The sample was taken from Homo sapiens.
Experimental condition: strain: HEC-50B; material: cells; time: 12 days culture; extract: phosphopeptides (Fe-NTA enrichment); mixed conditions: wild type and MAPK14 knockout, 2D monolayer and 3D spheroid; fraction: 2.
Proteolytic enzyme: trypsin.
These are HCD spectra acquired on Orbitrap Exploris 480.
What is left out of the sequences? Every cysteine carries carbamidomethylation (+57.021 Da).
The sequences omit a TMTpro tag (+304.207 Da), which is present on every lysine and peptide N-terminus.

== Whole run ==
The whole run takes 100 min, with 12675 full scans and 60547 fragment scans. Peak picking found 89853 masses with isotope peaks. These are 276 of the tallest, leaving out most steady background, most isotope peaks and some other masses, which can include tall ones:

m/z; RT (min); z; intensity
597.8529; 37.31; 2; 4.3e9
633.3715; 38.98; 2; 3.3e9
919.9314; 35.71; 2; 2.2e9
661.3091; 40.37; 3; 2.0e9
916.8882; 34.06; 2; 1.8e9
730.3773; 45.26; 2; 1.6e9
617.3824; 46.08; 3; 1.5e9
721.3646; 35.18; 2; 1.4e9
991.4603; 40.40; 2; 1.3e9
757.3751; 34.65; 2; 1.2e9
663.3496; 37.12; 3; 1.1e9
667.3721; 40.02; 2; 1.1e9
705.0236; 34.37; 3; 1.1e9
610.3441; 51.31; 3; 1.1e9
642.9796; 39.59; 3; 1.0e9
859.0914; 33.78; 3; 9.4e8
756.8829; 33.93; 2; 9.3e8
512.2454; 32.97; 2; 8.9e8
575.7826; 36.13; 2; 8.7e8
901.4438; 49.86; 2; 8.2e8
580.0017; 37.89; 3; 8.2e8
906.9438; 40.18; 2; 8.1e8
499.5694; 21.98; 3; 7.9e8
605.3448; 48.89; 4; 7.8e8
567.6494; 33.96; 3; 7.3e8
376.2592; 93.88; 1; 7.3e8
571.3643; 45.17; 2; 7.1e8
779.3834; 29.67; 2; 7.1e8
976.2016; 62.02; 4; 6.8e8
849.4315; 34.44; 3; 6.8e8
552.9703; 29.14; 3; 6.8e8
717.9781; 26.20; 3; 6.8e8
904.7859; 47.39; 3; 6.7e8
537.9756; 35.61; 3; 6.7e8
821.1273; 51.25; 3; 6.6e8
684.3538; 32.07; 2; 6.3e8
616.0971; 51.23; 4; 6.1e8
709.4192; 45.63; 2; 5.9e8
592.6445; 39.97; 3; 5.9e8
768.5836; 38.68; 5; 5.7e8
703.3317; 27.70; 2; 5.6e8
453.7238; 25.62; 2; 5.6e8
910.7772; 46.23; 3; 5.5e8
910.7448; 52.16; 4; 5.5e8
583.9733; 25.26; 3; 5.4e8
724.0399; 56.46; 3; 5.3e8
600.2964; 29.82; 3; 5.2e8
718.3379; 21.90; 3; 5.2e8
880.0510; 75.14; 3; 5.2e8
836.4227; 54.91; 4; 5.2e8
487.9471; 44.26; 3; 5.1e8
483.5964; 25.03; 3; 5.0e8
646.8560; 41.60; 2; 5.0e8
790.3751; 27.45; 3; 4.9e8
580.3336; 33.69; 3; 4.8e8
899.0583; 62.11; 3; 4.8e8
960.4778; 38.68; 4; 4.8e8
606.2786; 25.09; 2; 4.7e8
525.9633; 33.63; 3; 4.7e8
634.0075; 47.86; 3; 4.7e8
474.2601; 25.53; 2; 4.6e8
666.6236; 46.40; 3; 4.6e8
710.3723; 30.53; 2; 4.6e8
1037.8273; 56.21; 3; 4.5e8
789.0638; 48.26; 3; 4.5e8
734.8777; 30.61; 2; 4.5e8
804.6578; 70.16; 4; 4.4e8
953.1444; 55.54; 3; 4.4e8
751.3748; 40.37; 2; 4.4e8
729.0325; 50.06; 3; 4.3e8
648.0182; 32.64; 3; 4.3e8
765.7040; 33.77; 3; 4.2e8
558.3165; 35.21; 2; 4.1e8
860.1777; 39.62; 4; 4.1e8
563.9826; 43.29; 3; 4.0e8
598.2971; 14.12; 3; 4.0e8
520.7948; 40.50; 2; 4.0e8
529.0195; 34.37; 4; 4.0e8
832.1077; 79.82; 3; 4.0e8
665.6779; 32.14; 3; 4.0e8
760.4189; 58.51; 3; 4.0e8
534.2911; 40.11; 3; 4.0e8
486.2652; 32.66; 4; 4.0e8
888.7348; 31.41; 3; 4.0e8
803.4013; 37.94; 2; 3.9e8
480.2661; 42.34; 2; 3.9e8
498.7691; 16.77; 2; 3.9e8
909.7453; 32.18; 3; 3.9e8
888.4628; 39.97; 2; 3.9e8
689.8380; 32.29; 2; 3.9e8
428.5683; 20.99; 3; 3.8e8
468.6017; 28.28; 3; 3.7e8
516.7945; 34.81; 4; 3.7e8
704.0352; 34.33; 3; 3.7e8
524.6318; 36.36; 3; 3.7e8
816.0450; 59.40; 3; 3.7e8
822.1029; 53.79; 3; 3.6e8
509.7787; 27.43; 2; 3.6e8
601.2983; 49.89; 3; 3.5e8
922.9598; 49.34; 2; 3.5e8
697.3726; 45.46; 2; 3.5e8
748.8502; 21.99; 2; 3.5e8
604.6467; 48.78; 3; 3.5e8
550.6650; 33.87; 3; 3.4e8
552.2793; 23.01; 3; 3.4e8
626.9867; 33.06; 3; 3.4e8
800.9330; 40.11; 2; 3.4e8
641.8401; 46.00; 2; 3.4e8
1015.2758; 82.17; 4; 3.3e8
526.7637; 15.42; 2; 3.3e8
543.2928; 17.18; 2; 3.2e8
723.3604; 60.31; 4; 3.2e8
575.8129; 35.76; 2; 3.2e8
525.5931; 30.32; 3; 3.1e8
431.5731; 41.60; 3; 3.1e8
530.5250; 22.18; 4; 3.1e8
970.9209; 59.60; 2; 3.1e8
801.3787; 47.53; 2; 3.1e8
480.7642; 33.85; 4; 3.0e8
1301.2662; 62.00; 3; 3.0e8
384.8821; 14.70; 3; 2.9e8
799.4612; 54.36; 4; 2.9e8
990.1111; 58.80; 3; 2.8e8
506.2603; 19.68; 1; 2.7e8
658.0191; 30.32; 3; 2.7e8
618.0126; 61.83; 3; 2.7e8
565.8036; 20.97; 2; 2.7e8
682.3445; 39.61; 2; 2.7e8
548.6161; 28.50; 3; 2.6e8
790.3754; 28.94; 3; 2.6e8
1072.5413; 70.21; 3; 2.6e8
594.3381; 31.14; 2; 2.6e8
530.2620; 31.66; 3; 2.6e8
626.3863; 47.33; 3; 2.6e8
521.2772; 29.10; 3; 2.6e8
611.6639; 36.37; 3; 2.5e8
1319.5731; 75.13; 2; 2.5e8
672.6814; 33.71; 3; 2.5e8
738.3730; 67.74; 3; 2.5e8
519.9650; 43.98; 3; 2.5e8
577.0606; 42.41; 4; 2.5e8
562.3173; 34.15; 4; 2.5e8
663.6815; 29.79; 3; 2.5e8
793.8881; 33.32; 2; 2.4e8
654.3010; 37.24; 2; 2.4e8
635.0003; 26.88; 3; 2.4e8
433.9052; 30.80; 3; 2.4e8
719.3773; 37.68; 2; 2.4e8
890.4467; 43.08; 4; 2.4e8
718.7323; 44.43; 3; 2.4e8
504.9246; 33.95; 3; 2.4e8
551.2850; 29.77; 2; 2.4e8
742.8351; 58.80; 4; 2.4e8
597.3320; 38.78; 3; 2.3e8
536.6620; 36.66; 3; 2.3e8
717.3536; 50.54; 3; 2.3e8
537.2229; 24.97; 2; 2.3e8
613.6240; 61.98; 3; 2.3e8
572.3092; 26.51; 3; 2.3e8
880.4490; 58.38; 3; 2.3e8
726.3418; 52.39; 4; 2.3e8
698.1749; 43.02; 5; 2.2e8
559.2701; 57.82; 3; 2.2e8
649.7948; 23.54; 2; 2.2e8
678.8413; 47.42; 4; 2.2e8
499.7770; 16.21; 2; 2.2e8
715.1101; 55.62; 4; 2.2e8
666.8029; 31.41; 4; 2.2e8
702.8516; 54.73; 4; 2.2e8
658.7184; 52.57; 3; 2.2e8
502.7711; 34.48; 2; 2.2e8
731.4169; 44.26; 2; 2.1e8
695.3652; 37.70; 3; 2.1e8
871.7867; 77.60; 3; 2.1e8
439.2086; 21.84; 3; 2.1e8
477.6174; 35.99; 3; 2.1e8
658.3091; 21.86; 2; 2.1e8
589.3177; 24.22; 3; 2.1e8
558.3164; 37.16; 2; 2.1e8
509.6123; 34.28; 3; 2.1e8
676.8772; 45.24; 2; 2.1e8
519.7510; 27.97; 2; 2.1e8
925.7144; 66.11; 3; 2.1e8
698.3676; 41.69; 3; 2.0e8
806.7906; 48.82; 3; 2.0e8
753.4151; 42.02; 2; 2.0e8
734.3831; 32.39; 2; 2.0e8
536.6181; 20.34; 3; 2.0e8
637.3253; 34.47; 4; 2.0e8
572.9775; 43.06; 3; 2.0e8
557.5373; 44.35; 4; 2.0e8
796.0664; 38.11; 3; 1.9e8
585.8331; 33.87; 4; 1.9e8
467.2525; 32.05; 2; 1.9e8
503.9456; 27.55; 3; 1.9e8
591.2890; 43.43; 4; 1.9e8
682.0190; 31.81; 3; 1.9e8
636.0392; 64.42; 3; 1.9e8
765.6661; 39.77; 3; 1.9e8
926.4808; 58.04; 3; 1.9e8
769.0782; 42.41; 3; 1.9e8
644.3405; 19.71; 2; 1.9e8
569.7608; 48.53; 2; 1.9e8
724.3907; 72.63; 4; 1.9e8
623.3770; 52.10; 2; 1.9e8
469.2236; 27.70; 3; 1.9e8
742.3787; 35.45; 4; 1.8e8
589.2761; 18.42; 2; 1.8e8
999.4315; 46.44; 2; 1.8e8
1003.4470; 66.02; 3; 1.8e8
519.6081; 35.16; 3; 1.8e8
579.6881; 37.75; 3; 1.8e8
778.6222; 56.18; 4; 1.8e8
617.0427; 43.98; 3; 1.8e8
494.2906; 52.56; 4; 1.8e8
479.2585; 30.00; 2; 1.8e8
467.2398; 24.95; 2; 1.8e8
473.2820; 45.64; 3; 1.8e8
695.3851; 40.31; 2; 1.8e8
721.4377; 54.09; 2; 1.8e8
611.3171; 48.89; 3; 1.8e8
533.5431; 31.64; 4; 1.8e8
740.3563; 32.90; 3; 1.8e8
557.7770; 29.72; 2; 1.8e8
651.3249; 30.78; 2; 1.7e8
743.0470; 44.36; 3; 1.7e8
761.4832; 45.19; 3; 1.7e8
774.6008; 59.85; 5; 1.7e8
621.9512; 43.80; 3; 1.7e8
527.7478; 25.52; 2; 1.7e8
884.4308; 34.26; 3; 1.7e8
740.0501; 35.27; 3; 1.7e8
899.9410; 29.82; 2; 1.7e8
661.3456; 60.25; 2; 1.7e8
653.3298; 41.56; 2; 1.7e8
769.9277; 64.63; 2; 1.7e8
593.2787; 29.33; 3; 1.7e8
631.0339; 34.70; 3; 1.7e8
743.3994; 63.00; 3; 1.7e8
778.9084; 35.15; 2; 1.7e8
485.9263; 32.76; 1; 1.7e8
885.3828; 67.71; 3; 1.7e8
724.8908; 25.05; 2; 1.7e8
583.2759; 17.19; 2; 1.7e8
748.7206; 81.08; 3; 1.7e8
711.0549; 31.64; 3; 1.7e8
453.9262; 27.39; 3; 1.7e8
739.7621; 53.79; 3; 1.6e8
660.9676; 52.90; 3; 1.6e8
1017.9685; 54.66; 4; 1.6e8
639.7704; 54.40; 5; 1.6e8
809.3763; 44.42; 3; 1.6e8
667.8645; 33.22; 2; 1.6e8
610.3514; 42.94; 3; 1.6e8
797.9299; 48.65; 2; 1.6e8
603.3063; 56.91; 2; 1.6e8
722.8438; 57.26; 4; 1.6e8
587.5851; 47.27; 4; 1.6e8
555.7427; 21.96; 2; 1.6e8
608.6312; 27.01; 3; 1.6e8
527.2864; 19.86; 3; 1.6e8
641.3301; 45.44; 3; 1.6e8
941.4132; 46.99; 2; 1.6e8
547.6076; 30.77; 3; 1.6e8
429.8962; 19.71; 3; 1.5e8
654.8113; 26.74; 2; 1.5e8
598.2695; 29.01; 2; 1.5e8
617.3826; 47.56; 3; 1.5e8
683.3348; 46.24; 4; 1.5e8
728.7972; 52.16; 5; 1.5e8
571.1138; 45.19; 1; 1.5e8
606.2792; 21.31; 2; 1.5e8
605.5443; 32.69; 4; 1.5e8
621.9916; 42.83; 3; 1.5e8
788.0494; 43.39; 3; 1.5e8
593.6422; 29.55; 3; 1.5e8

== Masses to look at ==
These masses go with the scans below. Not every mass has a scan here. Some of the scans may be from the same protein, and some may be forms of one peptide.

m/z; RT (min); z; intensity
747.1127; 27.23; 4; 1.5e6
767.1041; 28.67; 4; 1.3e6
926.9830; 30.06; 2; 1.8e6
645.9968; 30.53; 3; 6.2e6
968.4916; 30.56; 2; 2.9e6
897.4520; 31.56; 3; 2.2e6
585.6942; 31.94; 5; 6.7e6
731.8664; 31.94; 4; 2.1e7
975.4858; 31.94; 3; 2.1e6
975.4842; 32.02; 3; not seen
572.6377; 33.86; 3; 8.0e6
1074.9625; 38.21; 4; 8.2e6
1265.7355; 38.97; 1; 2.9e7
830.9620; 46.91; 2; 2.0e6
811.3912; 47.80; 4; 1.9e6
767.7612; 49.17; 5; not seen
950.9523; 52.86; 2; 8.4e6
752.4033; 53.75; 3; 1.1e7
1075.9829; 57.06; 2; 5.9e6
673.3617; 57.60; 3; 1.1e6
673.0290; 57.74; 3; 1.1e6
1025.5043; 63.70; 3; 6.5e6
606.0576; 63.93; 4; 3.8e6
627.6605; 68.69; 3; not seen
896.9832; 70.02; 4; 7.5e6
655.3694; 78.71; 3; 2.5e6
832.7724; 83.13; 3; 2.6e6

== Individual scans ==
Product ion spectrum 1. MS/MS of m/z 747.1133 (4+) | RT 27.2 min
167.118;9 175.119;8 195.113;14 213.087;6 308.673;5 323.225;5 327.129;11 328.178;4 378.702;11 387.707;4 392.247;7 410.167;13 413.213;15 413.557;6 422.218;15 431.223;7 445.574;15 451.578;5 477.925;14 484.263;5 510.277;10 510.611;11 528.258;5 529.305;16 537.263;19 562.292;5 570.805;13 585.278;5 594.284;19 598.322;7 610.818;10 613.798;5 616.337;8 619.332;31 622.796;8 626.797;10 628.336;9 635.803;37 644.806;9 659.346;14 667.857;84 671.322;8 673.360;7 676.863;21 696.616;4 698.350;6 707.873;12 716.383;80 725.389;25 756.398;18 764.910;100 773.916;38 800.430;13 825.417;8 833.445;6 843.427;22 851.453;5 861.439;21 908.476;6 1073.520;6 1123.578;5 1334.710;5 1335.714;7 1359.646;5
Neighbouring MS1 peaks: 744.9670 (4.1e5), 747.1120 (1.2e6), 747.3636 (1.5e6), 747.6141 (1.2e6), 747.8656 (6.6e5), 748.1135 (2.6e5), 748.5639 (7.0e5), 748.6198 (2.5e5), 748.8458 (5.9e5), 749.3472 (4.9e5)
Candidates, best first:
- SHSGTSPDNTAPPPPPPRPQPS(+79.97)HSR, toss-up
- SHSGTSPDNTAPPPPPPRPQPSHS(+79.97)R, toss-up
Positional isomers that this scan does not fully resolve.
Annotation for the first candidate:
internal PP-CO	167.118
y1	175.119
internal PP	195.113
internal PD	213.087
b3(2+)	308.673
internal PDN	327.129
b4-H2O(2+)	328.178
b5-H2O(2+)	378.702
b5(2+)	387.707
b1	392.247
b6-H2O(2+)	422.218
b6(2+)	431.223
b8-H2O(2+)	528.258
b2	529.305
b8(2+)	537.263
y10-H3PO4(2+)	570.805
b9-H2O(2+)	585.278
b9(2+)	594.284
b3-H2O	598.322
b3	616.337
y11-H3PO4(2+)	619.332
b10-H2O(2+)	635.803
b10(2+)	644.806
y12-H3PO4(2+)	667.857
b11-H2O(2+)	671.322
b4	673.360
y13-H3PO4(2+)	716.383
b5-H2O	756.398
y14-H3PO4(2+)	764.910
y15-H3PO4(2+)	800.430
a6	833.445
b6-H2O	843.427
b6	861.439
b8	1073.520
y12-H3PO4	1334.710
y12-H3PO4 iso1	1335.714
b11	1359.646

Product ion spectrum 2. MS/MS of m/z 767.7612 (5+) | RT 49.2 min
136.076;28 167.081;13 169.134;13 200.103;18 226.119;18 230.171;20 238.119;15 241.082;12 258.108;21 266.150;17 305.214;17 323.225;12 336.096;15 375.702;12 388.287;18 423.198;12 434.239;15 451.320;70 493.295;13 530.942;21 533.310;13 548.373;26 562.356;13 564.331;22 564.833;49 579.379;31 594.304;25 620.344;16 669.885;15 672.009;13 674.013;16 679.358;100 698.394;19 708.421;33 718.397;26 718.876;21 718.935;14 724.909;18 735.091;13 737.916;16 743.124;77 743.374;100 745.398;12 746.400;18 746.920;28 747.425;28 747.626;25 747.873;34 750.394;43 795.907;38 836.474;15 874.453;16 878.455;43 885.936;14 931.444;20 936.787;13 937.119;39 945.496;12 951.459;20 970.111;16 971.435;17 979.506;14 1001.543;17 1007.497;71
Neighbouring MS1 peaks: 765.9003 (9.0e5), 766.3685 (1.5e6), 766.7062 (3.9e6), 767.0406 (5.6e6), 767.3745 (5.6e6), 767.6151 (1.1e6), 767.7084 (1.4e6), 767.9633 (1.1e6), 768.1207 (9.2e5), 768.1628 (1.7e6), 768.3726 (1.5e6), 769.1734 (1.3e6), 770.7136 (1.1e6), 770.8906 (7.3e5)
Candidates, best first:
- TSADAQEPAS(+79.97)PVVSPQQS(+79.97)PPTS(+79.97)PHTWRK, long shot
- TSADAQEPAS(+79.97)PVVS(+79.97)PQQSPPTS(+79.97)PHTWRK, long shot
- TSADAQEPASPVVS(+79.97)PQQS(+79.97)PPTS(+79.97)PHTWRK, long shot
- TSADAQEPAS(+79.97)PVVSPQQS(+79.97)PPT(+79.97)SPHTWRK, long shot
Positional isomers that this scan does not fully resolve.
Annotation for the first candidate:
internal ADA	258.108
intact tag	305.214
internal PAS(+79.97)	336.096
y1	451.320
b2	493.295
y10(3+)	530.942
b3	564.331
y6(2+)	564.833
b4	679.358
y9-H3PO4(2+)	698.394
y10-H3PO4(2+)	746.920
y10-H3PO4(2+) iso1	747.425
b5	750.394
y10(2+)	795.907
b6	878.455
a7	979.506
b7	1007.497

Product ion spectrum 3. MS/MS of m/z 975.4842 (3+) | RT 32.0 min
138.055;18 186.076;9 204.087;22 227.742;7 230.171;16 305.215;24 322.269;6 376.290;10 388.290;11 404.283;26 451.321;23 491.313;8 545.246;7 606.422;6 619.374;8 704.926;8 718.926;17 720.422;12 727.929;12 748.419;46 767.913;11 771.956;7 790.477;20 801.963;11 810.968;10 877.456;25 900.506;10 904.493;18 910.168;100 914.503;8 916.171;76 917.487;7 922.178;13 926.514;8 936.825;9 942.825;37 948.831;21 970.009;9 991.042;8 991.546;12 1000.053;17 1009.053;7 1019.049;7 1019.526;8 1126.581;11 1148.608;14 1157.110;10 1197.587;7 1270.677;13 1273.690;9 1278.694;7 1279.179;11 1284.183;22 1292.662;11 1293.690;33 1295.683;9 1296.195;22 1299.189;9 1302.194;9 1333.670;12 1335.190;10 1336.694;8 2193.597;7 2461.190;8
Candidates, best first:
- VSAGEPGSHPS(+79.97)PAPRRS(+79.97)PAGNK, likely
- VSAGEPGS(+79.97)HPSPAPRRS(+79.97)PAGNK, long shot
Positional isomers that this scan does not fully resolve.
Annotation for the first candidate:
intact tag	305.215
a1	376.290
b1	404.283
y1	451.321
b2	491.313
b4	619.374
y11-H3PO4(2+)	718.926
a5	720.422
b5	748.419
y11(2+)	767.913
y5	790.477
precursor-H3PO4(3+)	942.825
b9	1126.581
b11-H3PO4	1292.662

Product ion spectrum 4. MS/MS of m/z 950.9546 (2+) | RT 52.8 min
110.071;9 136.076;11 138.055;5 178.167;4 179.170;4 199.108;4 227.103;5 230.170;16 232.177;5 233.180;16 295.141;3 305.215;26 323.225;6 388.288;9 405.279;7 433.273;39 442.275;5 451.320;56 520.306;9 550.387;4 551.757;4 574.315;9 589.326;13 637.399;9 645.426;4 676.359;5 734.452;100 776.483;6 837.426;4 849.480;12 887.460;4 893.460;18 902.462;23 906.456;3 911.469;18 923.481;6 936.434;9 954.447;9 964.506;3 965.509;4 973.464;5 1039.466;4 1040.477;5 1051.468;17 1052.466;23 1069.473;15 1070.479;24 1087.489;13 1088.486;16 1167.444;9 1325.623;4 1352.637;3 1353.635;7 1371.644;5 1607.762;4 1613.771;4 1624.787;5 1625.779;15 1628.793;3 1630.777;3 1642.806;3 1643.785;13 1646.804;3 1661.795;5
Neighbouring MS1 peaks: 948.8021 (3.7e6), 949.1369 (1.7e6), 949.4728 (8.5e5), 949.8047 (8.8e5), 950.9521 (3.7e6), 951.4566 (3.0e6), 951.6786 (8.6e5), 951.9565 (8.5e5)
Candidates, best first:
- QSS(+79.97)SYDDPWK, likely
- QSSS(+79.97)YDDPWK, long shot
Positional isomers that this scan does not fully resolve.
Annotation for the first candidate:
imm(Y)	136.076
intact tag	305.215
a1	405.279
b1	433.273
y1	451.320
b2	520.306
b3-H3PO4	589.326
y2	637.399
b4-H3PO4	676.359
y3	734.452
y4	849.480
b6-H3PO4	954.447
y5	964.506
y5 iso1	965.509
b7-H3PO4	1069.473
b7	1167.444

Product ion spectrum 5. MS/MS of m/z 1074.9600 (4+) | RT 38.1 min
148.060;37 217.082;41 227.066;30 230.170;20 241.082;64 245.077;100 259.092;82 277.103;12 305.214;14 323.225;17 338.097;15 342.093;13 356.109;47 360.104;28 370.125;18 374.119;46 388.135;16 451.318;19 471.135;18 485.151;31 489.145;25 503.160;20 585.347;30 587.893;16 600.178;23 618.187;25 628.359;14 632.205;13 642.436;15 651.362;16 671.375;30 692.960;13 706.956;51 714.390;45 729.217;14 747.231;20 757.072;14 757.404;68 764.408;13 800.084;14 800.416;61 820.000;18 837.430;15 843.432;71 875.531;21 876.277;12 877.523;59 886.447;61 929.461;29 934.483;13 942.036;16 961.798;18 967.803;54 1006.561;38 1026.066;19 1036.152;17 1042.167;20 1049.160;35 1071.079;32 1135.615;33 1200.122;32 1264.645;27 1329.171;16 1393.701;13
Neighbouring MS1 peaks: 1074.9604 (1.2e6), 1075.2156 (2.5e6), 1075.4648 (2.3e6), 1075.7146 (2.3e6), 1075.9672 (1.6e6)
Candidates, best first:
- KKNEPEDEEEEEEEEDEDEEEEDEDEE, near certain
Annotation:
y1	148.060
internal ED-CO	217.082
internal ED-H2O	227.066
internal ED	245.077
y2-H2O	259.092
y2	277.103
intact tag	305.214
internal DED-H2O	342.093
internal DED	360.104
internal EEE-H2O	370.125
y3-H2O	374.119
internal EEE	388.135
internal EDED	489.145
y4-H2O	503.160
b7(3+)	585.347
y5-H2O	618.187
b8(3+)	628.359
b3(2+)	642.436
b9(3+)	671.375
b4(2+)	706.956
b10(3+)	714.390
y6-H2O	747.231
b11(3+)	757.404
b12(3+)	800.416
b6(2+)	820.000
b13(3+)	843.432
y7-H2O	876.277
b7(2+)	877.523
b14(3+)	886.447
b15(3+)	929.461
b8(2+)	942.036
b16(3+)	967.803
b9(2+)	1006.561
b18(3+)	1049.160
b10(2+)	1071.079
b12(2+)	1200.122
b13(2+)	1264.645
b14(2+)	1329.171
b15(2+)	1393.701

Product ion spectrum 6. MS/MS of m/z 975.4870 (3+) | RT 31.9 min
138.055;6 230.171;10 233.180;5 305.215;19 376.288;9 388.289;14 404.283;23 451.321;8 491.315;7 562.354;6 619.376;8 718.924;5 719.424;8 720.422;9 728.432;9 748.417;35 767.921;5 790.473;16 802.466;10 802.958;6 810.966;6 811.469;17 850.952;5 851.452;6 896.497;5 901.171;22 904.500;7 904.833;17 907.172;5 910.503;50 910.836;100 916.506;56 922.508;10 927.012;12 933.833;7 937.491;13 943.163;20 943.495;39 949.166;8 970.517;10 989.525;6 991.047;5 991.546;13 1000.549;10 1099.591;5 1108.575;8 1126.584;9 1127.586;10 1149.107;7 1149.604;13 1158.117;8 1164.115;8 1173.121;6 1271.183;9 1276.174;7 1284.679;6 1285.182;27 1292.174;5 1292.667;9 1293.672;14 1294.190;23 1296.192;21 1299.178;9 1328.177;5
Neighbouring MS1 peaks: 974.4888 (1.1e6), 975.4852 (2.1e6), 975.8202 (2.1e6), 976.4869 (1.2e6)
Candidates, best first:
- VSAGEPGSHPS(+79.97)PAPRRS(+79.97)PAGNK, very likely
Annotation:
intact tag	305.215
a1	376.288
b1	404.283
y1	451.321
b2	491.315
b3	562.354
b4	619.376
y11-H3PO4(2+)	718.924
y11-H3PO4(2+) iso1	719.424
a5	720.422
b5	748.417
y11(2+)	767.921
y5	790.473
y13-H3PO4(2+)	850.952
y13-H3PO4(2+) iso1	851.452
b8	989.525
b9-H2O	1108.575
b9	1126.584
b9 iso1	1127.586
b11-H3PO4	1292.667
b11-H3PO4 iso1	1293.672

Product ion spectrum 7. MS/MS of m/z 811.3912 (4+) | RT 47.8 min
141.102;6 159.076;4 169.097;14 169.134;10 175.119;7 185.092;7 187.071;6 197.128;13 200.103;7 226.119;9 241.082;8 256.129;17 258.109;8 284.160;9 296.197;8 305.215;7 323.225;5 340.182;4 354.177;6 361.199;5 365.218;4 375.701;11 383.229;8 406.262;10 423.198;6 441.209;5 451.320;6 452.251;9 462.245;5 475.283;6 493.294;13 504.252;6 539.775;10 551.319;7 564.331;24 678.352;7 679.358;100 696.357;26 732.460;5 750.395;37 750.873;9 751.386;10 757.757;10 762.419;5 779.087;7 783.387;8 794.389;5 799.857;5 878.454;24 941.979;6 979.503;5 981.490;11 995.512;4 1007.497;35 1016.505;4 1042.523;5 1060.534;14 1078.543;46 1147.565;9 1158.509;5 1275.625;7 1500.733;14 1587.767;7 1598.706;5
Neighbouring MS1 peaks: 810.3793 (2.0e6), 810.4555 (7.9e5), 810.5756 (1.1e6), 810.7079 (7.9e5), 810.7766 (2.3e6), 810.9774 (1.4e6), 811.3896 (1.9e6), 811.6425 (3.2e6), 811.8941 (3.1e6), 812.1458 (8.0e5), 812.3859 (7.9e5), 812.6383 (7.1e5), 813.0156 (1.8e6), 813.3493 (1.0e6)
Candidates, best first:
- TSADAQEPASPVVSPQQS(+79.97)PPTSPHTWR, near certain
Annotation:
internal PA-CO	141.102
internal SA	159.076
internal PA	169.097
internal PV-CO	169.134
y1	175.119
internal SP	185.092
internal AD	187.071
internal PV	197.128
internal AQ	200.103
internal PQ	226.119
internal PAS	256.129
internal QE	258.109
internal SPV	284.160
internal PVV	296.197
intact tag	305.215
internal PQQ	354.177
y2	361.199
internal SPVV	383.229
b1	406.262
internal TSPH	423.198
internal SPQQ	441.209
internal PASPV	452.251
y3	462.245
b2-H2O	475.283
b2	493.294
y9(2+)	539.775
internal PASPVV	551.319
b3	564.331
y5-H2O	678.352
b4	679.358
y5	696.357
b5	750.395
y13-H3PO4(2+)	750.873
y6	783.387
y14-H3PO4(2+)	794.389
y13(2+)	799.857
b6	878.454
y17-H3PO4(2+)	941.979
a7	979.503
y8	981.490
b7	1007.497
y9-H2O	1060.534
y9	1078.543
y10-H3PO4	1147.565
y11-H3PO4	1275.625
y13-H3PO4	1500.733
y14-H3PO4	1587.767
y13	1598.706

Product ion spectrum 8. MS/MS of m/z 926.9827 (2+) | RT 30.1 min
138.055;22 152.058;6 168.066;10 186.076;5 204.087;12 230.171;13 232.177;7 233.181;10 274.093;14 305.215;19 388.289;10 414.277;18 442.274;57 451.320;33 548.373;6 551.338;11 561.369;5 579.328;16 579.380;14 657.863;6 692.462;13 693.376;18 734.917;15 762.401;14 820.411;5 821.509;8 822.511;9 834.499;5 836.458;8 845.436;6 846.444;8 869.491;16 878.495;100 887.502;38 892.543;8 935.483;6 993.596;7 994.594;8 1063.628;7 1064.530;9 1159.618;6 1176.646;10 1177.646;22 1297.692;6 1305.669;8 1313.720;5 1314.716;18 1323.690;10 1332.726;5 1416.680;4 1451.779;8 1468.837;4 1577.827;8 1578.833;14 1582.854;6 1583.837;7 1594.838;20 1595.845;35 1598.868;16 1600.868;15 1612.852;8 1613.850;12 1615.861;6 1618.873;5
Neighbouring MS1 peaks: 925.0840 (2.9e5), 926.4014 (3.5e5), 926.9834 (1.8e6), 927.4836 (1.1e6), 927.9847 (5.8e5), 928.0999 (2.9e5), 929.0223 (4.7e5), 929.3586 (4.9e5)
Candidates, best first:
- HHNS(+79.97)TAELQK, very likely
Annotation:
intact tag	305.215
a1	414.277
b1	442.274
y1	451.320
a2	551.338
y2-H2O	561.369
b2	579.328
y2	579.380
y3	692.462
b3	693.376
b4-H3PO4	762.401
y4	821.509
y5	892.543
y6	993.596
y6 iso1	994.594
y8-H3PO4	1176.646
y9-H3PO4	1313.720

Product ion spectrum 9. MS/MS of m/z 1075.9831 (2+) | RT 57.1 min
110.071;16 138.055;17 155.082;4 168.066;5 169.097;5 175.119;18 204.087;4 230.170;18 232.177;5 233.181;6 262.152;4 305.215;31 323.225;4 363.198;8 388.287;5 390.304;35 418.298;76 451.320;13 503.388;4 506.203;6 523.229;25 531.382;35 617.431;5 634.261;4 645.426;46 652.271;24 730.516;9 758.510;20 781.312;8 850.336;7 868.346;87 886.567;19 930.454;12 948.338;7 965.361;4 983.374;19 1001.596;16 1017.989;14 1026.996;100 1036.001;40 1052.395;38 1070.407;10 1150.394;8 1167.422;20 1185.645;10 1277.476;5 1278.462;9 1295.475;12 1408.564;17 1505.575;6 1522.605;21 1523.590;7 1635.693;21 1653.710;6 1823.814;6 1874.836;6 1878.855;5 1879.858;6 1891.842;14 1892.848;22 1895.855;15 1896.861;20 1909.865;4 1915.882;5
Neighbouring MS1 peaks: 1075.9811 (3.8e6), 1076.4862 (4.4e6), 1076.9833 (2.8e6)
Candidates, best first:
- LLNLQDS(+79.97)DSEECTSR, near certain
Annotation:
y1	175.119
y2	262.152
intact tag	305.215
y3	363.198
a1	390.304
b1	418.298
a2	503.388
y4-NH3	506.203
y4	523.229
b2	531.382
a3	617.431
y5-H2O	634.261
b3	645.426
y5	652.271
a4	730.516
b4	758.510
y6	781.312
y7-H2O	850.336
y7	868.346
b5	886.567
y8-H2O	965.361
y8	983.374
b6	1001.596
precursor-H3PO4(2+)	1026.996
y9-H3PO4	1052.395
y10-H3PO4	1167.422
b8-H3PO4	1185.645
y11-H3PO4	1295.475
y12-H3PO4	1408.564
y13-H3PO4	1522.605
y14-H3PO4	1635.693
b14-H3PO4	1878.855
b14-H3PO4 iso1	1879.858

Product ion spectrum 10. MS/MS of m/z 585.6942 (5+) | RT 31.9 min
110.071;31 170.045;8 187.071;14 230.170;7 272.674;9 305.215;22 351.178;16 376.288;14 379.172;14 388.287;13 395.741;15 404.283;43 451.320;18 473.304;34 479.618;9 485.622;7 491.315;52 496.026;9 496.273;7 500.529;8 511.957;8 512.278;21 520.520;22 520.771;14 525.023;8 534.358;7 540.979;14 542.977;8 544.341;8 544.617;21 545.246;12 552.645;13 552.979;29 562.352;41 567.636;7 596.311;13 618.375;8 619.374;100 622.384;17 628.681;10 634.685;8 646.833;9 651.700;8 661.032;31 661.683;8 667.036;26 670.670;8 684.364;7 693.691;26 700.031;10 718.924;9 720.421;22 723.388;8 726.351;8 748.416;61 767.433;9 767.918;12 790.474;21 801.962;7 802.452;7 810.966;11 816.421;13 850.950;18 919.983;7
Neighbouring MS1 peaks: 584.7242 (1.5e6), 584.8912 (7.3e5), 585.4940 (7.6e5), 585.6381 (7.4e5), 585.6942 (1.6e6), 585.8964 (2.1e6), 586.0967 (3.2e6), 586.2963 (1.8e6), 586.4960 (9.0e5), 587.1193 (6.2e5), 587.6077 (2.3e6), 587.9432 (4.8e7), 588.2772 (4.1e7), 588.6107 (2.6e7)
The same neutral mass as scan 6, at another charge and at about the same time. Shared peaks include that scan's b1, b2, b3, b4, b5, y1, y5 and y11(2+).
Candidates, best first:
- VSAGEPGSHPS(+79.97)PAPRRS(+79.97)PAGNK, likely
- VSAGEPGS(+79.97)HPSPAPRRS(+79.97)PAGNK, long shot
Positional isomers that this scan does not fully resolve.
Annotation for the first candidate:
imm(H)	110.071
internal GE	187.071
intact tag	305.215
a1	376.288
internal PGSH	379.172
y5(2+)	395.741
b1	404.283
y1	451.320
b2-H2O	473.304
b2	491.315
y11(3+)	512.278
a3	534.358
b3-H2O	544.341
b3	562.352
b4	619.374
y3	622.384
b11-H3PO4(2+)	646.833
y11-H3PO4(2+)	718.924
a5	720.421
y17(3+)	726.351
b5	748.416
y11(2+)	767.918
y5	790.474
y13-H3PO4(2+)	850.950

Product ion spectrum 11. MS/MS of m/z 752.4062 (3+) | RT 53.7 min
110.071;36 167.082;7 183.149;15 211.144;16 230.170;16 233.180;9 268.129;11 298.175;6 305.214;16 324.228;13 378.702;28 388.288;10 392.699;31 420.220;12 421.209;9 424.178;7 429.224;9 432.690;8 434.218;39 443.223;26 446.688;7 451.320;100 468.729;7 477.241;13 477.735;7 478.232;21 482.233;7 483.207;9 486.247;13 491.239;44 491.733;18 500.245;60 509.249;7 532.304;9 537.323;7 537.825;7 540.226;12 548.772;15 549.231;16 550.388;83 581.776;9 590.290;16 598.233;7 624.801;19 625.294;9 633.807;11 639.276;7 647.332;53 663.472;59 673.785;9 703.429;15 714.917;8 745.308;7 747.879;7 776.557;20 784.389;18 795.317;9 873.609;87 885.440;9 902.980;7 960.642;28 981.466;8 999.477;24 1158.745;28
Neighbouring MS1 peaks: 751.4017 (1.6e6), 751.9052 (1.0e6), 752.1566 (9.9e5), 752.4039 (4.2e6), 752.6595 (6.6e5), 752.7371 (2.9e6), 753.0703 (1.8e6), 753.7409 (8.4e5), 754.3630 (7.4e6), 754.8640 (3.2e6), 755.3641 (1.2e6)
Candidates, best first:
- T(+79.97)GSDHTNPTSPLLVK, toss-up
- TGS(+79.97)DHTNPTSPLLVK, toss-up
Positional isomers that this scan does not fully resolve.
Annotation for the first candidate:
imm(H)	110.071
internal PL-CO	183.149
internal PL	211.144
internal SPL	298.175
intact tag	305.214
internal PLL	324.228
b5-H3PO4(2+)	392.699
b6-H3PO4(2+)	443.223
y1	451.320
b6-H2O(2+)	483.207
b7-H3PO4(2+)	500.245
b3-H3PO4	532.304
b7-H2O(2+)	540.226
b8-H3PO4(2+)	548.772
b7(2+)	549.231
y2	550.388
b9-H2O(2+)	639.276
b4-H3PO4	647.332
y3	663.472
b4	745.308
b12-H3PO4(2+)	747.879
y4	776.557
b5-H3PO4	784.389
y5	873.609
b6-H3PO4	885.440
y6	960.642
b7-H3PO4	999.477
y8	1158.745

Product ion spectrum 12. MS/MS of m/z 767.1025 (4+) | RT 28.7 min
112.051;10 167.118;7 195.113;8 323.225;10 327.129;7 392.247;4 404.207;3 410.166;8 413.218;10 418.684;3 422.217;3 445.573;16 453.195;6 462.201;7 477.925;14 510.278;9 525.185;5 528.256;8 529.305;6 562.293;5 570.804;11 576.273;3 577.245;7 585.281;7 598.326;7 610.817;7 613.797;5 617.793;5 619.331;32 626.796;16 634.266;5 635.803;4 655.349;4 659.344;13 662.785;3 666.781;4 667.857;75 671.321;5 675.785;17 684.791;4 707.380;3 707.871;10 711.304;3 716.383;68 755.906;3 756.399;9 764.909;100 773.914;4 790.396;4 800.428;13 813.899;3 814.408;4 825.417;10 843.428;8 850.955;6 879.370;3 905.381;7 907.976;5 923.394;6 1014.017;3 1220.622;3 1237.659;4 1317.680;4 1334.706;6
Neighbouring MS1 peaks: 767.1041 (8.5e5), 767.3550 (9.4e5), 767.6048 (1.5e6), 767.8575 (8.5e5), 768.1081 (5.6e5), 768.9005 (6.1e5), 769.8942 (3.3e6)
Candidates, best first:
- SHS(+79.97)GTSPDNTAPPPPPPRPQPS(+79.97)HSR, long shot
- SHS(+79.97)GTSPDNTAPPPPPPRPQPSHS(+79.97)R, long shot
- SHSGTS(+79.97)PDNTAPPPPPPRPQPS(+79.97)HSR, long shot
- SHSGTS(+79.97)PDNTAPPPPPPRPQPSHS(+79.97)R, long shot
Positional isomers that this scan does not fully resolve.
Annotation for the first candidate:
internal PP-CO	167.118
internal PP	195.113
internal PDN	327.129
b1	392.247
b5-H2O(2+)	418.684
b6-H3PO4(2+)	422.217
b6-H2O(2+)	462.201
b8-H3PO4(2+)	528.256
b2	529.305
y10-H3PO4(2+)	570.804
b8(2+)	577.245
b9-H3PO4(2+)	585.281
b3-H3PO4	598.326
y11-H3PO4(2+)	619.331
b9(2+)	634.266
b10-H3PO4(2+)	635.803
b4-H3PO4	655.349
y12-H3PO4(2+)	667.857
b11-H3PO4(2+)	671.321
b10-H2O(2+)	675.785
b10(2+)	684.791
b11-H2O(2+)	711.304
y13-H3PO4(2+)	716.383
b5-H3PO4	756.399
y14-H3PO4(2+)	764.909
y7-H3PO4	790.396
y15-H3PO4(2+)	800.428
y14(2+)	813.899
b6-H3PO4	843.428
y16-H3PO4(2+)	850.955
y17-H3PO4(2+)	907.976
b6-H2O	923.394
y19-H3PO4(2+)	1014.017
y11-H3PO4	1237.659
y12-H3PO4	1334.706

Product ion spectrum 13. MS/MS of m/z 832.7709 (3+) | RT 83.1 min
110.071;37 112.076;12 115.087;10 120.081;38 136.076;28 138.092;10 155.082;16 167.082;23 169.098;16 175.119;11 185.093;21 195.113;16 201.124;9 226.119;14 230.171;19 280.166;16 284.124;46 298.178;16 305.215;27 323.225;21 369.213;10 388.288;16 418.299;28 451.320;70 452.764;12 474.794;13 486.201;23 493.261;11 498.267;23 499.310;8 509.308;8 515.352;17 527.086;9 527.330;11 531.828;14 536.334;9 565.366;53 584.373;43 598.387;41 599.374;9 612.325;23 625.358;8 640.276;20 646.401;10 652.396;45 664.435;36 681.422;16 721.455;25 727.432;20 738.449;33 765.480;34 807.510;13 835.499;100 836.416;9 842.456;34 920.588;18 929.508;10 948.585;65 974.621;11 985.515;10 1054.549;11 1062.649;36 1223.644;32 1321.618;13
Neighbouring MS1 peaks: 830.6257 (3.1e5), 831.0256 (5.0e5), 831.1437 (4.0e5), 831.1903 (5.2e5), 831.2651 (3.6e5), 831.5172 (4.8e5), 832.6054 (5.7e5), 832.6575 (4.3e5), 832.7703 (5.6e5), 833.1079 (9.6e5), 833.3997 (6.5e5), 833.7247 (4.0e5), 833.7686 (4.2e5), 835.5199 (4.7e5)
Candidates, best first:
- LFVGNLPADIT(+79.97)EDEFK, near certain
Annotation:
imm(F)	120.081
internal PAD	284.124
intact tag	305.215
b1	418.299
y1	451.320
b2	565.366
y2	598.387
b3	664.435
b4	721.455
y3	727.432
a5	807.510
b5	835.499
y4	842.456
a6	920.588
b6	948.585

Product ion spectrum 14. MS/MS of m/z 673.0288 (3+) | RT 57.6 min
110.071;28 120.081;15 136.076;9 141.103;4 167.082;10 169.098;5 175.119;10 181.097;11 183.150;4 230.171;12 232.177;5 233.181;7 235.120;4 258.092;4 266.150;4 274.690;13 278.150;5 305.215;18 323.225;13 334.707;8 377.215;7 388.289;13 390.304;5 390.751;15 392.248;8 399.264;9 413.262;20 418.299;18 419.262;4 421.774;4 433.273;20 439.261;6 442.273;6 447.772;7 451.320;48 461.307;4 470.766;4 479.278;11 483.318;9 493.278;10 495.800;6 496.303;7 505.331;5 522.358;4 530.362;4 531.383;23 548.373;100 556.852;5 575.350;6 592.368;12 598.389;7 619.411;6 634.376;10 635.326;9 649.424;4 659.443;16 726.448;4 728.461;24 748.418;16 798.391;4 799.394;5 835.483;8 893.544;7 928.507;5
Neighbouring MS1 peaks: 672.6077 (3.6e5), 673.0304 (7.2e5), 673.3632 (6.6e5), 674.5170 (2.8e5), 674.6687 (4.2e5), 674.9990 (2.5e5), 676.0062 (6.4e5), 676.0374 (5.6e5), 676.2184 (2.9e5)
Candidates, best first:
- LLQS(+79.97)PCVDTAPK, near certain
Annotation:
y2(2+)	274.690
intact tag	305.215
a1	390.304
b1	418.299
y1	451.320
y2-H2O	530.362
b2	531.383
y2	548.373
y3	619.411
b3	659.443
b4-H3PO4	728.461
y5	835.483

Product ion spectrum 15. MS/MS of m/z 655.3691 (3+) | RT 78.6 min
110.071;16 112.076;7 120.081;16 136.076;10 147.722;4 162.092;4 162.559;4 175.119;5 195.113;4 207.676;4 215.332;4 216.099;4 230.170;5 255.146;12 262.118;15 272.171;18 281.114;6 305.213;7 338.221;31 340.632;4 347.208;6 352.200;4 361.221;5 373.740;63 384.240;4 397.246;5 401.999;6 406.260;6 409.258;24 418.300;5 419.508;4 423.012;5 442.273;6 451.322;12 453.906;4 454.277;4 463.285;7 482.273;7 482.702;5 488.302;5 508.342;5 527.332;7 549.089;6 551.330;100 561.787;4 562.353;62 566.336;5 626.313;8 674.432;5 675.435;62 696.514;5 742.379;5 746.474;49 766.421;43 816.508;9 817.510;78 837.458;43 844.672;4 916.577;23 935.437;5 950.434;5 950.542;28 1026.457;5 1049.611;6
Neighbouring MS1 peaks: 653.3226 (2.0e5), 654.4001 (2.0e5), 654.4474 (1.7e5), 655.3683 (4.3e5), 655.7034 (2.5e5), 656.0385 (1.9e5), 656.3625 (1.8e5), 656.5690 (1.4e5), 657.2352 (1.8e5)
Candidates, best first:
- TGVLAAVLASQPS(+79.97)IPR, near certain
Annotation:
y1	175.119
internal SQ	216.099
y2-NH3	255.146
y2	272.171
intact tag	305.213
b1	406.260
y4-H3PO4	454.277
b2	463.285
y5-H3PO4	551.330
b3	562.353
b4	675.435
b5	746.474
y7-H3PO4	766.421
b6	817.510
y8-H3PO4	837.458
b7	916.577
y8	935.437
y9-H3PO4	950.542
y10-H3PO4	1049.611

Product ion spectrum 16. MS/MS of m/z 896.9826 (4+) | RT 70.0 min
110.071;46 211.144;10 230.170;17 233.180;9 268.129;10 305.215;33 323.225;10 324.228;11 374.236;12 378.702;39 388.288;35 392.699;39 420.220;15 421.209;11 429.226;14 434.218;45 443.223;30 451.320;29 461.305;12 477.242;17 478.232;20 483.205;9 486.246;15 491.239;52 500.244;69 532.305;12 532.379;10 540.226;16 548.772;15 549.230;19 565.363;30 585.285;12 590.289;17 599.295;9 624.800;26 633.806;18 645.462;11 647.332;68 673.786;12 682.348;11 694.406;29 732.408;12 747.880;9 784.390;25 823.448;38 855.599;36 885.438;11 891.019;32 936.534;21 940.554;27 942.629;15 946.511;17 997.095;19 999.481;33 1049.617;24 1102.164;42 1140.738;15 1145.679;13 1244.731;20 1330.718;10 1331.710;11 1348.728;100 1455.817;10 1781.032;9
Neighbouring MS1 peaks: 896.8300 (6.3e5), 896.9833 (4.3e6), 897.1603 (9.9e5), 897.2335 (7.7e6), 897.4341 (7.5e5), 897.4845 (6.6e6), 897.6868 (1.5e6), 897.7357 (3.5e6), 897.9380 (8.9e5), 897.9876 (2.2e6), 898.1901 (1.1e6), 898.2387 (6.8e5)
Candidates, best first:
- T(+79.97)GSDHTNPTSPLLVKPSDLLEENK, toss-up
- TGS(+79.97)DHTNPTSPLLVKPSDLLEENK, toss-up
Positional isomers that this scan does not fully resolve.
Annotation for the first candidate:
imm(H)	110.071
internal PL	211.144
intact tag	305.215
internal PLL	324.228
b5-H3PO4(2+)	392.699
b6-H3PO4(2+)	443.223
y1	451.320
b6-H2O(2+)	483.205
b7-H3PO4(2+)	500.244
b3-H3PO4	532.305
internal VK	532.379
b7-H2O(2+)	540.226
b8-H3PO4(2+)	548.772
b7(2+)	549.230
y2	565.363
b9-H3PO4(2+)	599.295
internal LVK	645.462
b4-H3PO4	647.332
y3	694.406
b12-H3PO4(2+)	747.880
b5-H3PO4	784.390
y4	823.448
internal PLLVK	855.599
b6-H3PO4	885.438
y10(2+)	891.019
y5	936.534
y11(2+)	940.554
y12(2+)	997.095
b7-H3PO4	999.481
y6	1049.617
y14(2+)	1102.164
y15(2+)	1145.679
y17(2+)	1244.731
y9-H2O	1330.718
y9-NH3	1331.710
y9	1348.728
y10	1781.032

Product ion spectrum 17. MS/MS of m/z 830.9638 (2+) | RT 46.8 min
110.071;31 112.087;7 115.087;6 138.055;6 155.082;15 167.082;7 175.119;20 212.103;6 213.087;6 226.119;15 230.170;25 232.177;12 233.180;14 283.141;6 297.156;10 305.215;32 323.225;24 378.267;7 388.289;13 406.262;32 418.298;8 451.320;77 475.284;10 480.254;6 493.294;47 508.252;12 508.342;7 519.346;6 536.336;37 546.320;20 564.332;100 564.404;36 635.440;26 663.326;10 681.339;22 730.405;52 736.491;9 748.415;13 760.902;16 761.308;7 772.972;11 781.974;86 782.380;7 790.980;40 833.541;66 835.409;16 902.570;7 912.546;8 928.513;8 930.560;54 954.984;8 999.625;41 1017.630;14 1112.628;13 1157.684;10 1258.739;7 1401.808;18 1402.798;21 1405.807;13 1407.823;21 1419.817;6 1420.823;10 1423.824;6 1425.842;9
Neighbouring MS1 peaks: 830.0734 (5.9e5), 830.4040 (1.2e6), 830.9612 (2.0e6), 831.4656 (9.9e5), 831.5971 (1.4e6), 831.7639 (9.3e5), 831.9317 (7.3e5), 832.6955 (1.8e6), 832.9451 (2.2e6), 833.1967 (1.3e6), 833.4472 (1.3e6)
Candidates, best first:
- TSAPS(+79.97)PTALK, near certain
Annotation:
intact tag	305.215
a1	378.267
b1	406.262
y1	451.320
b2-H2O	475.284
b2	493.294
a3	536.336
b3-H2O	546.320
b3	564.332
y2	564.404
y3	635.440
b5-H3PO4	730.405
y4	736.491
precursor-H3PO4(2+)	781.974
y5	833.541
y6-H3PO4	902.570
b7-H3PO4	928.513
y7-H3PO4	999.625
b9-H3PO4	1112.628
y9-H3PO4	1157.684

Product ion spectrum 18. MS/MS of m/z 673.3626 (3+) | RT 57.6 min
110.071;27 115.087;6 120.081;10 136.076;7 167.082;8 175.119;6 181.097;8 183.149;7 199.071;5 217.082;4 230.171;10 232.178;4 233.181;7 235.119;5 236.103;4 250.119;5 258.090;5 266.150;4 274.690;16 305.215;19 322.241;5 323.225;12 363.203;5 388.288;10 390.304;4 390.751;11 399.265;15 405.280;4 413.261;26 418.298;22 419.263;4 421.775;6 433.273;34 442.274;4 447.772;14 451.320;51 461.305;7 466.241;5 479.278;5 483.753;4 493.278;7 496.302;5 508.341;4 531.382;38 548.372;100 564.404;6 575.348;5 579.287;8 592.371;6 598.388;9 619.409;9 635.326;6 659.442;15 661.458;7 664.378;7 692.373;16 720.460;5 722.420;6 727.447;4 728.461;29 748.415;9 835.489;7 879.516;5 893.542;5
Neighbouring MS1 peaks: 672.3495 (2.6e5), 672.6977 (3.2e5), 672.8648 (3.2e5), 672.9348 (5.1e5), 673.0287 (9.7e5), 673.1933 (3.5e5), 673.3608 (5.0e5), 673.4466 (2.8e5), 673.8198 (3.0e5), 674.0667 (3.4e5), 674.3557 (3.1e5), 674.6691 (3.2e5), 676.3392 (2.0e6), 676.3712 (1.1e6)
Candidates, best first:
- LLQS(+79.97)PCVDTAPK as its M+1 isotope, near certain
Annotation:
internal DT-H2O	199.071
internal DT	217.082
internal PC	258.090
y2(2+)	274.690
intact tag	305.215
a1	390.304
b1	418.298
y1	451.320
b2	531.382
y2	548.372
y3	619.409
b3	659.442
y4	720.460
b4-H3PO4	728.461
y5	835.489

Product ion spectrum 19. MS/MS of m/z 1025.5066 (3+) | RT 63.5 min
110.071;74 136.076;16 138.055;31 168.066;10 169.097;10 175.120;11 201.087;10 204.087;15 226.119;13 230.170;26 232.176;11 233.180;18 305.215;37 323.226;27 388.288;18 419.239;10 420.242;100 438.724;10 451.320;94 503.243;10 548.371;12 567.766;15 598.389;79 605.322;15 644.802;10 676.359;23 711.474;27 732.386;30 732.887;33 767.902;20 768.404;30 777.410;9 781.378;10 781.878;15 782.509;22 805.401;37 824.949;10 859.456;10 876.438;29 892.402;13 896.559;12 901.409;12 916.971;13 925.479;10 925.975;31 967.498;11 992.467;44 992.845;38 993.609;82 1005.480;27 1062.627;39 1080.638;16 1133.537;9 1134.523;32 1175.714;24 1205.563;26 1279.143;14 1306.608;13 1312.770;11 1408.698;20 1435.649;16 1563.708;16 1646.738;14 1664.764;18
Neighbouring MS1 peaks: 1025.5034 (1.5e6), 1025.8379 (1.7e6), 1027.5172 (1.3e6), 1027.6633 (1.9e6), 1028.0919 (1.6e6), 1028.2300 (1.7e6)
Candidates, best first:
- NGQAEAEEATEQT(+79.97)HISPNAIFK as its M+1 isotope, very likely
Annotation:
imm(H)	110.071
intact tag	305.215
y1	451.320
y2	598.389
y3	711.474
y4	782.509
y12-NH3(2+)	876.438
y5	896.559
y6	993.609
y7-H2O	1062.627
y7	1080.638
b8	1133.537
y8-H2O	1175.714
y21-H3PO4(2+)	1279.143
y9-H2O	1312.770

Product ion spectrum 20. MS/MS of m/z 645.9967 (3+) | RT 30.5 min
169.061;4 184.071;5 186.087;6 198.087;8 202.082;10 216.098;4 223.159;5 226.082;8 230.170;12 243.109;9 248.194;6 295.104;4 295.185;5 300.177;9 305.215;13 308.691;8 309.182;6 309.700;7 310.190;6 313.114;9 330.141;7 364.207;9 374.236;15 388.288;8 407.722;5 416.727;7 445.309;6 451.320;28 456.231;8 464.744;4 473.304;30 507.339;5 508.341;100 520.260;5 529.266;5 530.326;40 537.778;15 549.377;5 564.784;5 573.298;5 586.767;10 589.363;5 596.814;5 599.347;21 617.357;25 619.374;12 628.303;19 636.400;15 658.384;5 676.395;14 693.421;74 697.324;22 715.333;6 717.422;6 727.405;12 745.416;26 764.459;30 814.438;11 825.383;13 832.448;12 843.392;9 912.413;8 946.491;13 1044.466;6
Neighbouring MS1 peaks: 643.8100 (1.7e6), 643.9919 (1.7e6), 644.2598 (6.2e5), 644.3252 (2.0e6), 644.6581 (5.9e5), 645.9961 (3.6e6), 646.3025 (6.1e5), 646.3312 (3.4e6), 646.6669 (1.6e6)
Candidates, best first:
- S(+79.97)VGSQSNQAGQGK, near certain
Annotation:
internal SN-H2O	184.071
internal GQ	186.087
internal SQ-H2O	198.087
internal SN	202.082
internal SQ	216.098
internal NQ	243.109
intact tag	305.215
y3-NH3(2+)	310.190
internal QSN	330.141
y1	451.320
b2-H3PO4	473.304
y2	508.341
b3-H3PO4	530.326
b4-H3PO4	617.357
y3-NH3	619.374
b3	628.303
y3	636.400
y4-NH3	676.395
y4	693.421
b4-H2O	697.324
b4	715.333
b5-H3PO4	745.416
y5	764.459
b5-H2O	825.383
b6-H3PO4	832.448
b5	843.392
b6-H2O	912.413
b7-H3PO4	946.491
b7	1044.466

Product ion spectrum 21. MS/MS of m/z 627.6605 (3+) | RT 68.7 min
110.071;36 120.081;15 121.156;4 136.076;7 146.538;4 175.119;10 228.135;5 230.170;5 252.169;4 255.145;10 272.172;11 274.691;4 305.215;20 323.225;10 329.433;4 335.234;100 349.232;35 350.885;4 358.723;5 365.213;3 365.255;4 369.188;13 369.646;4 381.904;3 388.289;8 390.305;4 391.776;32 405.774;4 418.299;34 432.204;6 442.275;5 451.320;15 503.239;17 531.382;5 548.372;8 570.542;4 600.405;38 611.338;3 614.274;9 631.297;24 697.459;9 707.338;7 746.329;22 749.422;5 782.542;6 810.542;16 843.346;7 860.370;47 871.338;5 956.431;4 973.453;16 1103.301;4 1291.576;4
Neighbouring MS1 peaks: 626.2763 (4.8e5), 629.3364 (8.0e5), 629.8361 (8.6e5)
Candidates, best first:
- LIS(+79.97)PLLNDQACPR, near certain
Annotation:
y1	175.119
internal LN	228.135
y2-NH3	255.145
y2	272.172
intact tag	305.215
a1	390.305
b1	418.299
y3	432.204
y4	503.239
b2	531.382
b3-H3PO4	600.405
y5-NH3	614.274
y5	631.297
b4-H3PO4	697.459
y6	746.329
b5-H3PO4	810.542
y7-NH3	843.346
y7	860.370
y8-NH3	956.431
y8	973.453

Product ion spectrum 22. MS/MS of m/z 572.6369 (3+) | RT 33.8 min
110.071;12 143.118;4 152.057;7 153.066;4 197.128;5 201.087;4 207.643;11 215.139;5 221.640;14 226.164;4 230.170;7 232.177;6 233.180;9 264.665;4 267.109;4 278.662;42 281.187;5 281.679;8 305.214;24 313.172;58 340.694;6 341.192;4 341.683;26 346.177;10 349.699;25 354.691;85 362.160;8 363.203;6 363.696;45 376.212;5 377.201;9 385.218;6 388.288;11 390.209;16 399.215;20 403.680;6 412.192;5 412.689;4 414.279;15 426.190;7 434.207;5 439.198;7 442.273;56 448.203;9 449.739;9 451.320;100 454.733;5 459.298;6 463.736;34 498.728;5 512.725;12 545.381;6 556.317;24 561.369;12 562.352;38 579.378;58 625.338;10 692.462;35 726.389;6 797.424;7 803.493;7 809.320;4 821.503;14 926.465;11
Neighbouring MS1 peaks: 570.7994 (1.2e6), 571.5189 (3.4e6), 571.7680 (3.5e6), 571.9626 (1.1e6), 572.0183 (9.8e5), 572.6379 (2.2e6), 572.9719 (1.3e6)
Compared with scan 8, this peptide measures about 137.06 Da lighter. Recurring here: that scan's b1, y1, y2, y3 and y4. Moved by the same mass: that scan's b3 to 556.317 (b2 here).
Candidates, best first:
- HNS(+79.97)TAELQK, near certain
Annotation:
imm(H)	110.071
internal AE	201.087
b1(2+)	221.640
y1(2+)	226.164
b2(2+)	278.662
y2-NH3(2+)	281.679
intact tag	305.214
b3-H3PO4(2+)	313.172
b3(2+)	362.160
b4-H3PO4(2+)	363.696
b5-H3PO4(2+)	399.215
b4-H2O(2+)	403.680
b4(2+)	412.689
a1	414.279
b5-H2O(2+)	439.198
b1	442.273
b5(2+)	448.203
y1	451.320
b6-H3PO4(2+)	463.736
b6(2+)	512.725
b2	556.317
y2-H2O	561.369
y2-NH3	562.352
y2	579.378
b3-H3PO4	625.338
y3	692.462
b4-H3PO4	726.389
b5-H3PO4	797.424
y4-H2O	803.493
y4	821.503
b6-H3PO4	926.465

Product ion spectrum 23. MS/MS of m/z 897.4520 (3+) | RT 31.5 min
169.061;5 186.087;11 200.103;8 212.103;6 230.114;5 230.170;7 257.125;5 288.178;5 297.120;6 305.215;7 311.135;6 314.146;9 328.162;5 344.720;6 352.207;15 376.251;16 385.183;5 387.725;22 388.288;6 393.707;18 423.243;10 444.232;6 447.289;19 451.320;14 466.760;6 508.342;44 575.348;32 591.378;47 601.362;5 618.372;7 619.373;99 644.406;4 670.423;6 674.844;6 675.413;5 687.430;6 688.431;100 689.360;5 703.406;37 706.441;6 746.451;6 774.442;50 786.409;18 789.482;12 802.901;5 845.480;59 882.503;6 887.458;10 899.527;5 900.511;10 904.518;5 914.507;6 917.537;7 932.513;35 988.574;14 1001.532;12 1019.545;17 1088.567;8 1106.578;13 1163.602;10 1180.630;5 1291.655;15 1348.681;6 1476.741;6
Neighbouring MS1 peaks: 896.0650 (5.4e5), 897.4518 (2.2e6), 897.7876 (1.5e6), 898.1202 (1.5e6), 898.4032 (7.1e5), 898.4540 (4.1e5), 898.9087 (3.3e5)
Candidates, best first:
- AAQQAASSSGQGQQAQTPT(+79.97)GK, near certain
Annotation:
internal GQ	186.087
internal AQ	200.103
internal QT-H2O	212.103
internal QT	230.114
internal QQ	257.125
intact tag	305.215
internal QGQ	314.146
internal AQQ	328.162
y4-H3PO4(2+)	344.720
b1	376.251
internal GQQA	385.183
y4(2+)	393.707
y5(2+)	444.232
b2	447.289
y1	451.320
y2	508.342
b3	575.348
y3-H3PO4	591.378
a4	675.413
y4-H3PO4	688.431
y3	689.360
b4	703.406
a5	746.451
b5	774.442
y4	786.409
y5-H3PO4	789.482
b6	845.480
y5	887.458
a7	904.518
b7-H2O	914.507
y6-H3PO4	917.537
b7	932.513
y7-H3PO4	988.574
b8-H2O	1001.532
b8	1019.545
b9-H2O	1088.567
b9	1106.578
b10	1163.602
b11	1291.655
b12	1348.681
b13	1476.741

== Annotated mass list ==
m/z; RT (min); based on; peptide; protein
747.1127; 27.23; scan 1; SHSGTSPDNTAPPPPPPRPQPS(+79.97)HSR (site uncertain); REPS1
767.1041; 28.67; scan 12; SHS(+79.97)GTSPDNTAPPPPPPRPQPS(+79.97)HSR (site uncertain); REPS1
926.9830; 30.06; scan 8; HHNS(+79.97)TAELQK; ABCC1
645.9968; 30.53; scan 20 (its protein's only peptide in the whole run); S(+79.97)VGSQSNQAGQGK; PHF8 (rests on one peptide)
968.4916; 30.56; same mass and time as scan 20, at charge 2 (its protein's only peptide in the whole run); S(+79.97)VGSQSNQAGQGK; PHF8 (rests on one peptide)
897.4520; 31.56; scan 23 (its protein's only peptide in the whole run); AAQQAASSSGQGQQAQTPT(+79.97)GK; CSNK1A1 (rests on one peptide)
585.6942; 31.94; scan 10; VSAGEPGSHPS(+79.97)PAPRRS(+79.97)PAGNK (site uncertain); FARP1
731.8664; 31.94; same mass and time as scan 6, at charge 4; VSAGEPGSHPS(+79.97)PAPRRS(+79.97)PAGNK; FARP1
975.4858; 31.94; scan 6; VSAGEPGSHPS(+79.97)PAPRRS(+79.97)PAGNK; FARP1
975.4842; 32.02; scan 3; VSAGEPGSHPS(+79.97)PAPRRS(+79.97)PAGNK (site uncertain); FARP1
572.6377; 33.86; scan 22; HNS(+79.97)TAELQK; ABCC1
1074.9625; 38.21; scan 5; KKNEPEDEEEEEEEEDEDEEEEDEDEE; HMGB2
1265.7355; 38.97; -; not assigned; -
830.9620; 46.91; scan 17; TSAPS(+79.97)PTALK; EPC2
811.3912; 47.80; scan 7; TSADAQEPASPVVSPQQS(+79.97)PPTSPHTWR; REPS1
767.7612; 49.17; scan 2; TSADAQEPAS(+79.97)PVVSPQQS(+79.97)PPTS(+79.97)PHTWRK (only a guess); REPS1, if the peptide is right
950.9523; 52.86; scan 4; QSS(+79.97)SYDDPWK (site uncertain); REPS1
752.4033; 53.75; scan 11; T(+79.97)GSDHTNPTSPLLVK (site uncertain); REPS1
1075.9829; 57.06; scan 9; LLNLQDS(+79.97)DSEECTSR; EPC2
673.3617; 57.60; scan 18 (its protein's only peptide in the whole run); LLQS(+79.97)PCVDTAPK as its M+1 isotope; SLC38A7 (rests on one peptide)
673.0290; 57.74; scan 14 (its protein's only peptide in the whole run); LLQS(+79.97)PCVDTAPK; SLC38A7 (rests on one peptide)
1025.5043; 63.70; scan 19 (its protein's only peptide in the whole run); NGQAEAEEATEQT(+79.97)HISPNAIFK as its M+1 isotope; SOX9 (rests on one peptide)
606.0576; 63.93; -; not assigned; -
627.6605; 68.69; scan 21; LIS(+79.97)PLLNDQACPR; FARP1
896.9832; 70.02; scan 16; T(+79.97)GSDHTNPTSPLLVKPSDLLEENK (site uncertain); REPS1
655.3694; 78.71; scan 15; TGVLAAVLASQPS(+79.97)IPR; REPS1
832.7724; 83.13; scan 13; LFVGNLPADIT(+79.97)EDEFK; SFPQ

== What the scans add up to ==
- Scans 1, 4, 7, 11, 12, 15 and 16: 6 peptides of RalBP1-associated Eps domain-containing protein 1 (REPS1, Q96D71). These scans cover residues 153-179, 271-280, 473-496, 535-559 and 724-739 of its 796 residues. Scan 2 may belong here too.
- Scans 3, 6, 10 and 21: 2 peptides of FERM, ARHGEF and pleckstrin domain-containing protein 1 (FARP1, Q9Y4F1). These scans cover residues 417-438 and 512-524 of its 1045 residues.
- Scans 8 and 22: 2 peptides of Multidrug resistance-associated protein 1 (ABCC1, P33527). These scans cover residues 927-936 of its 1531 residues.
- Scans 9 and 17: 2 peptides of Enhancer of polycomb homolog 2 (EPC2, Q52LR7). These scans cover residues 532-546 and 750-759 of its 807 residues.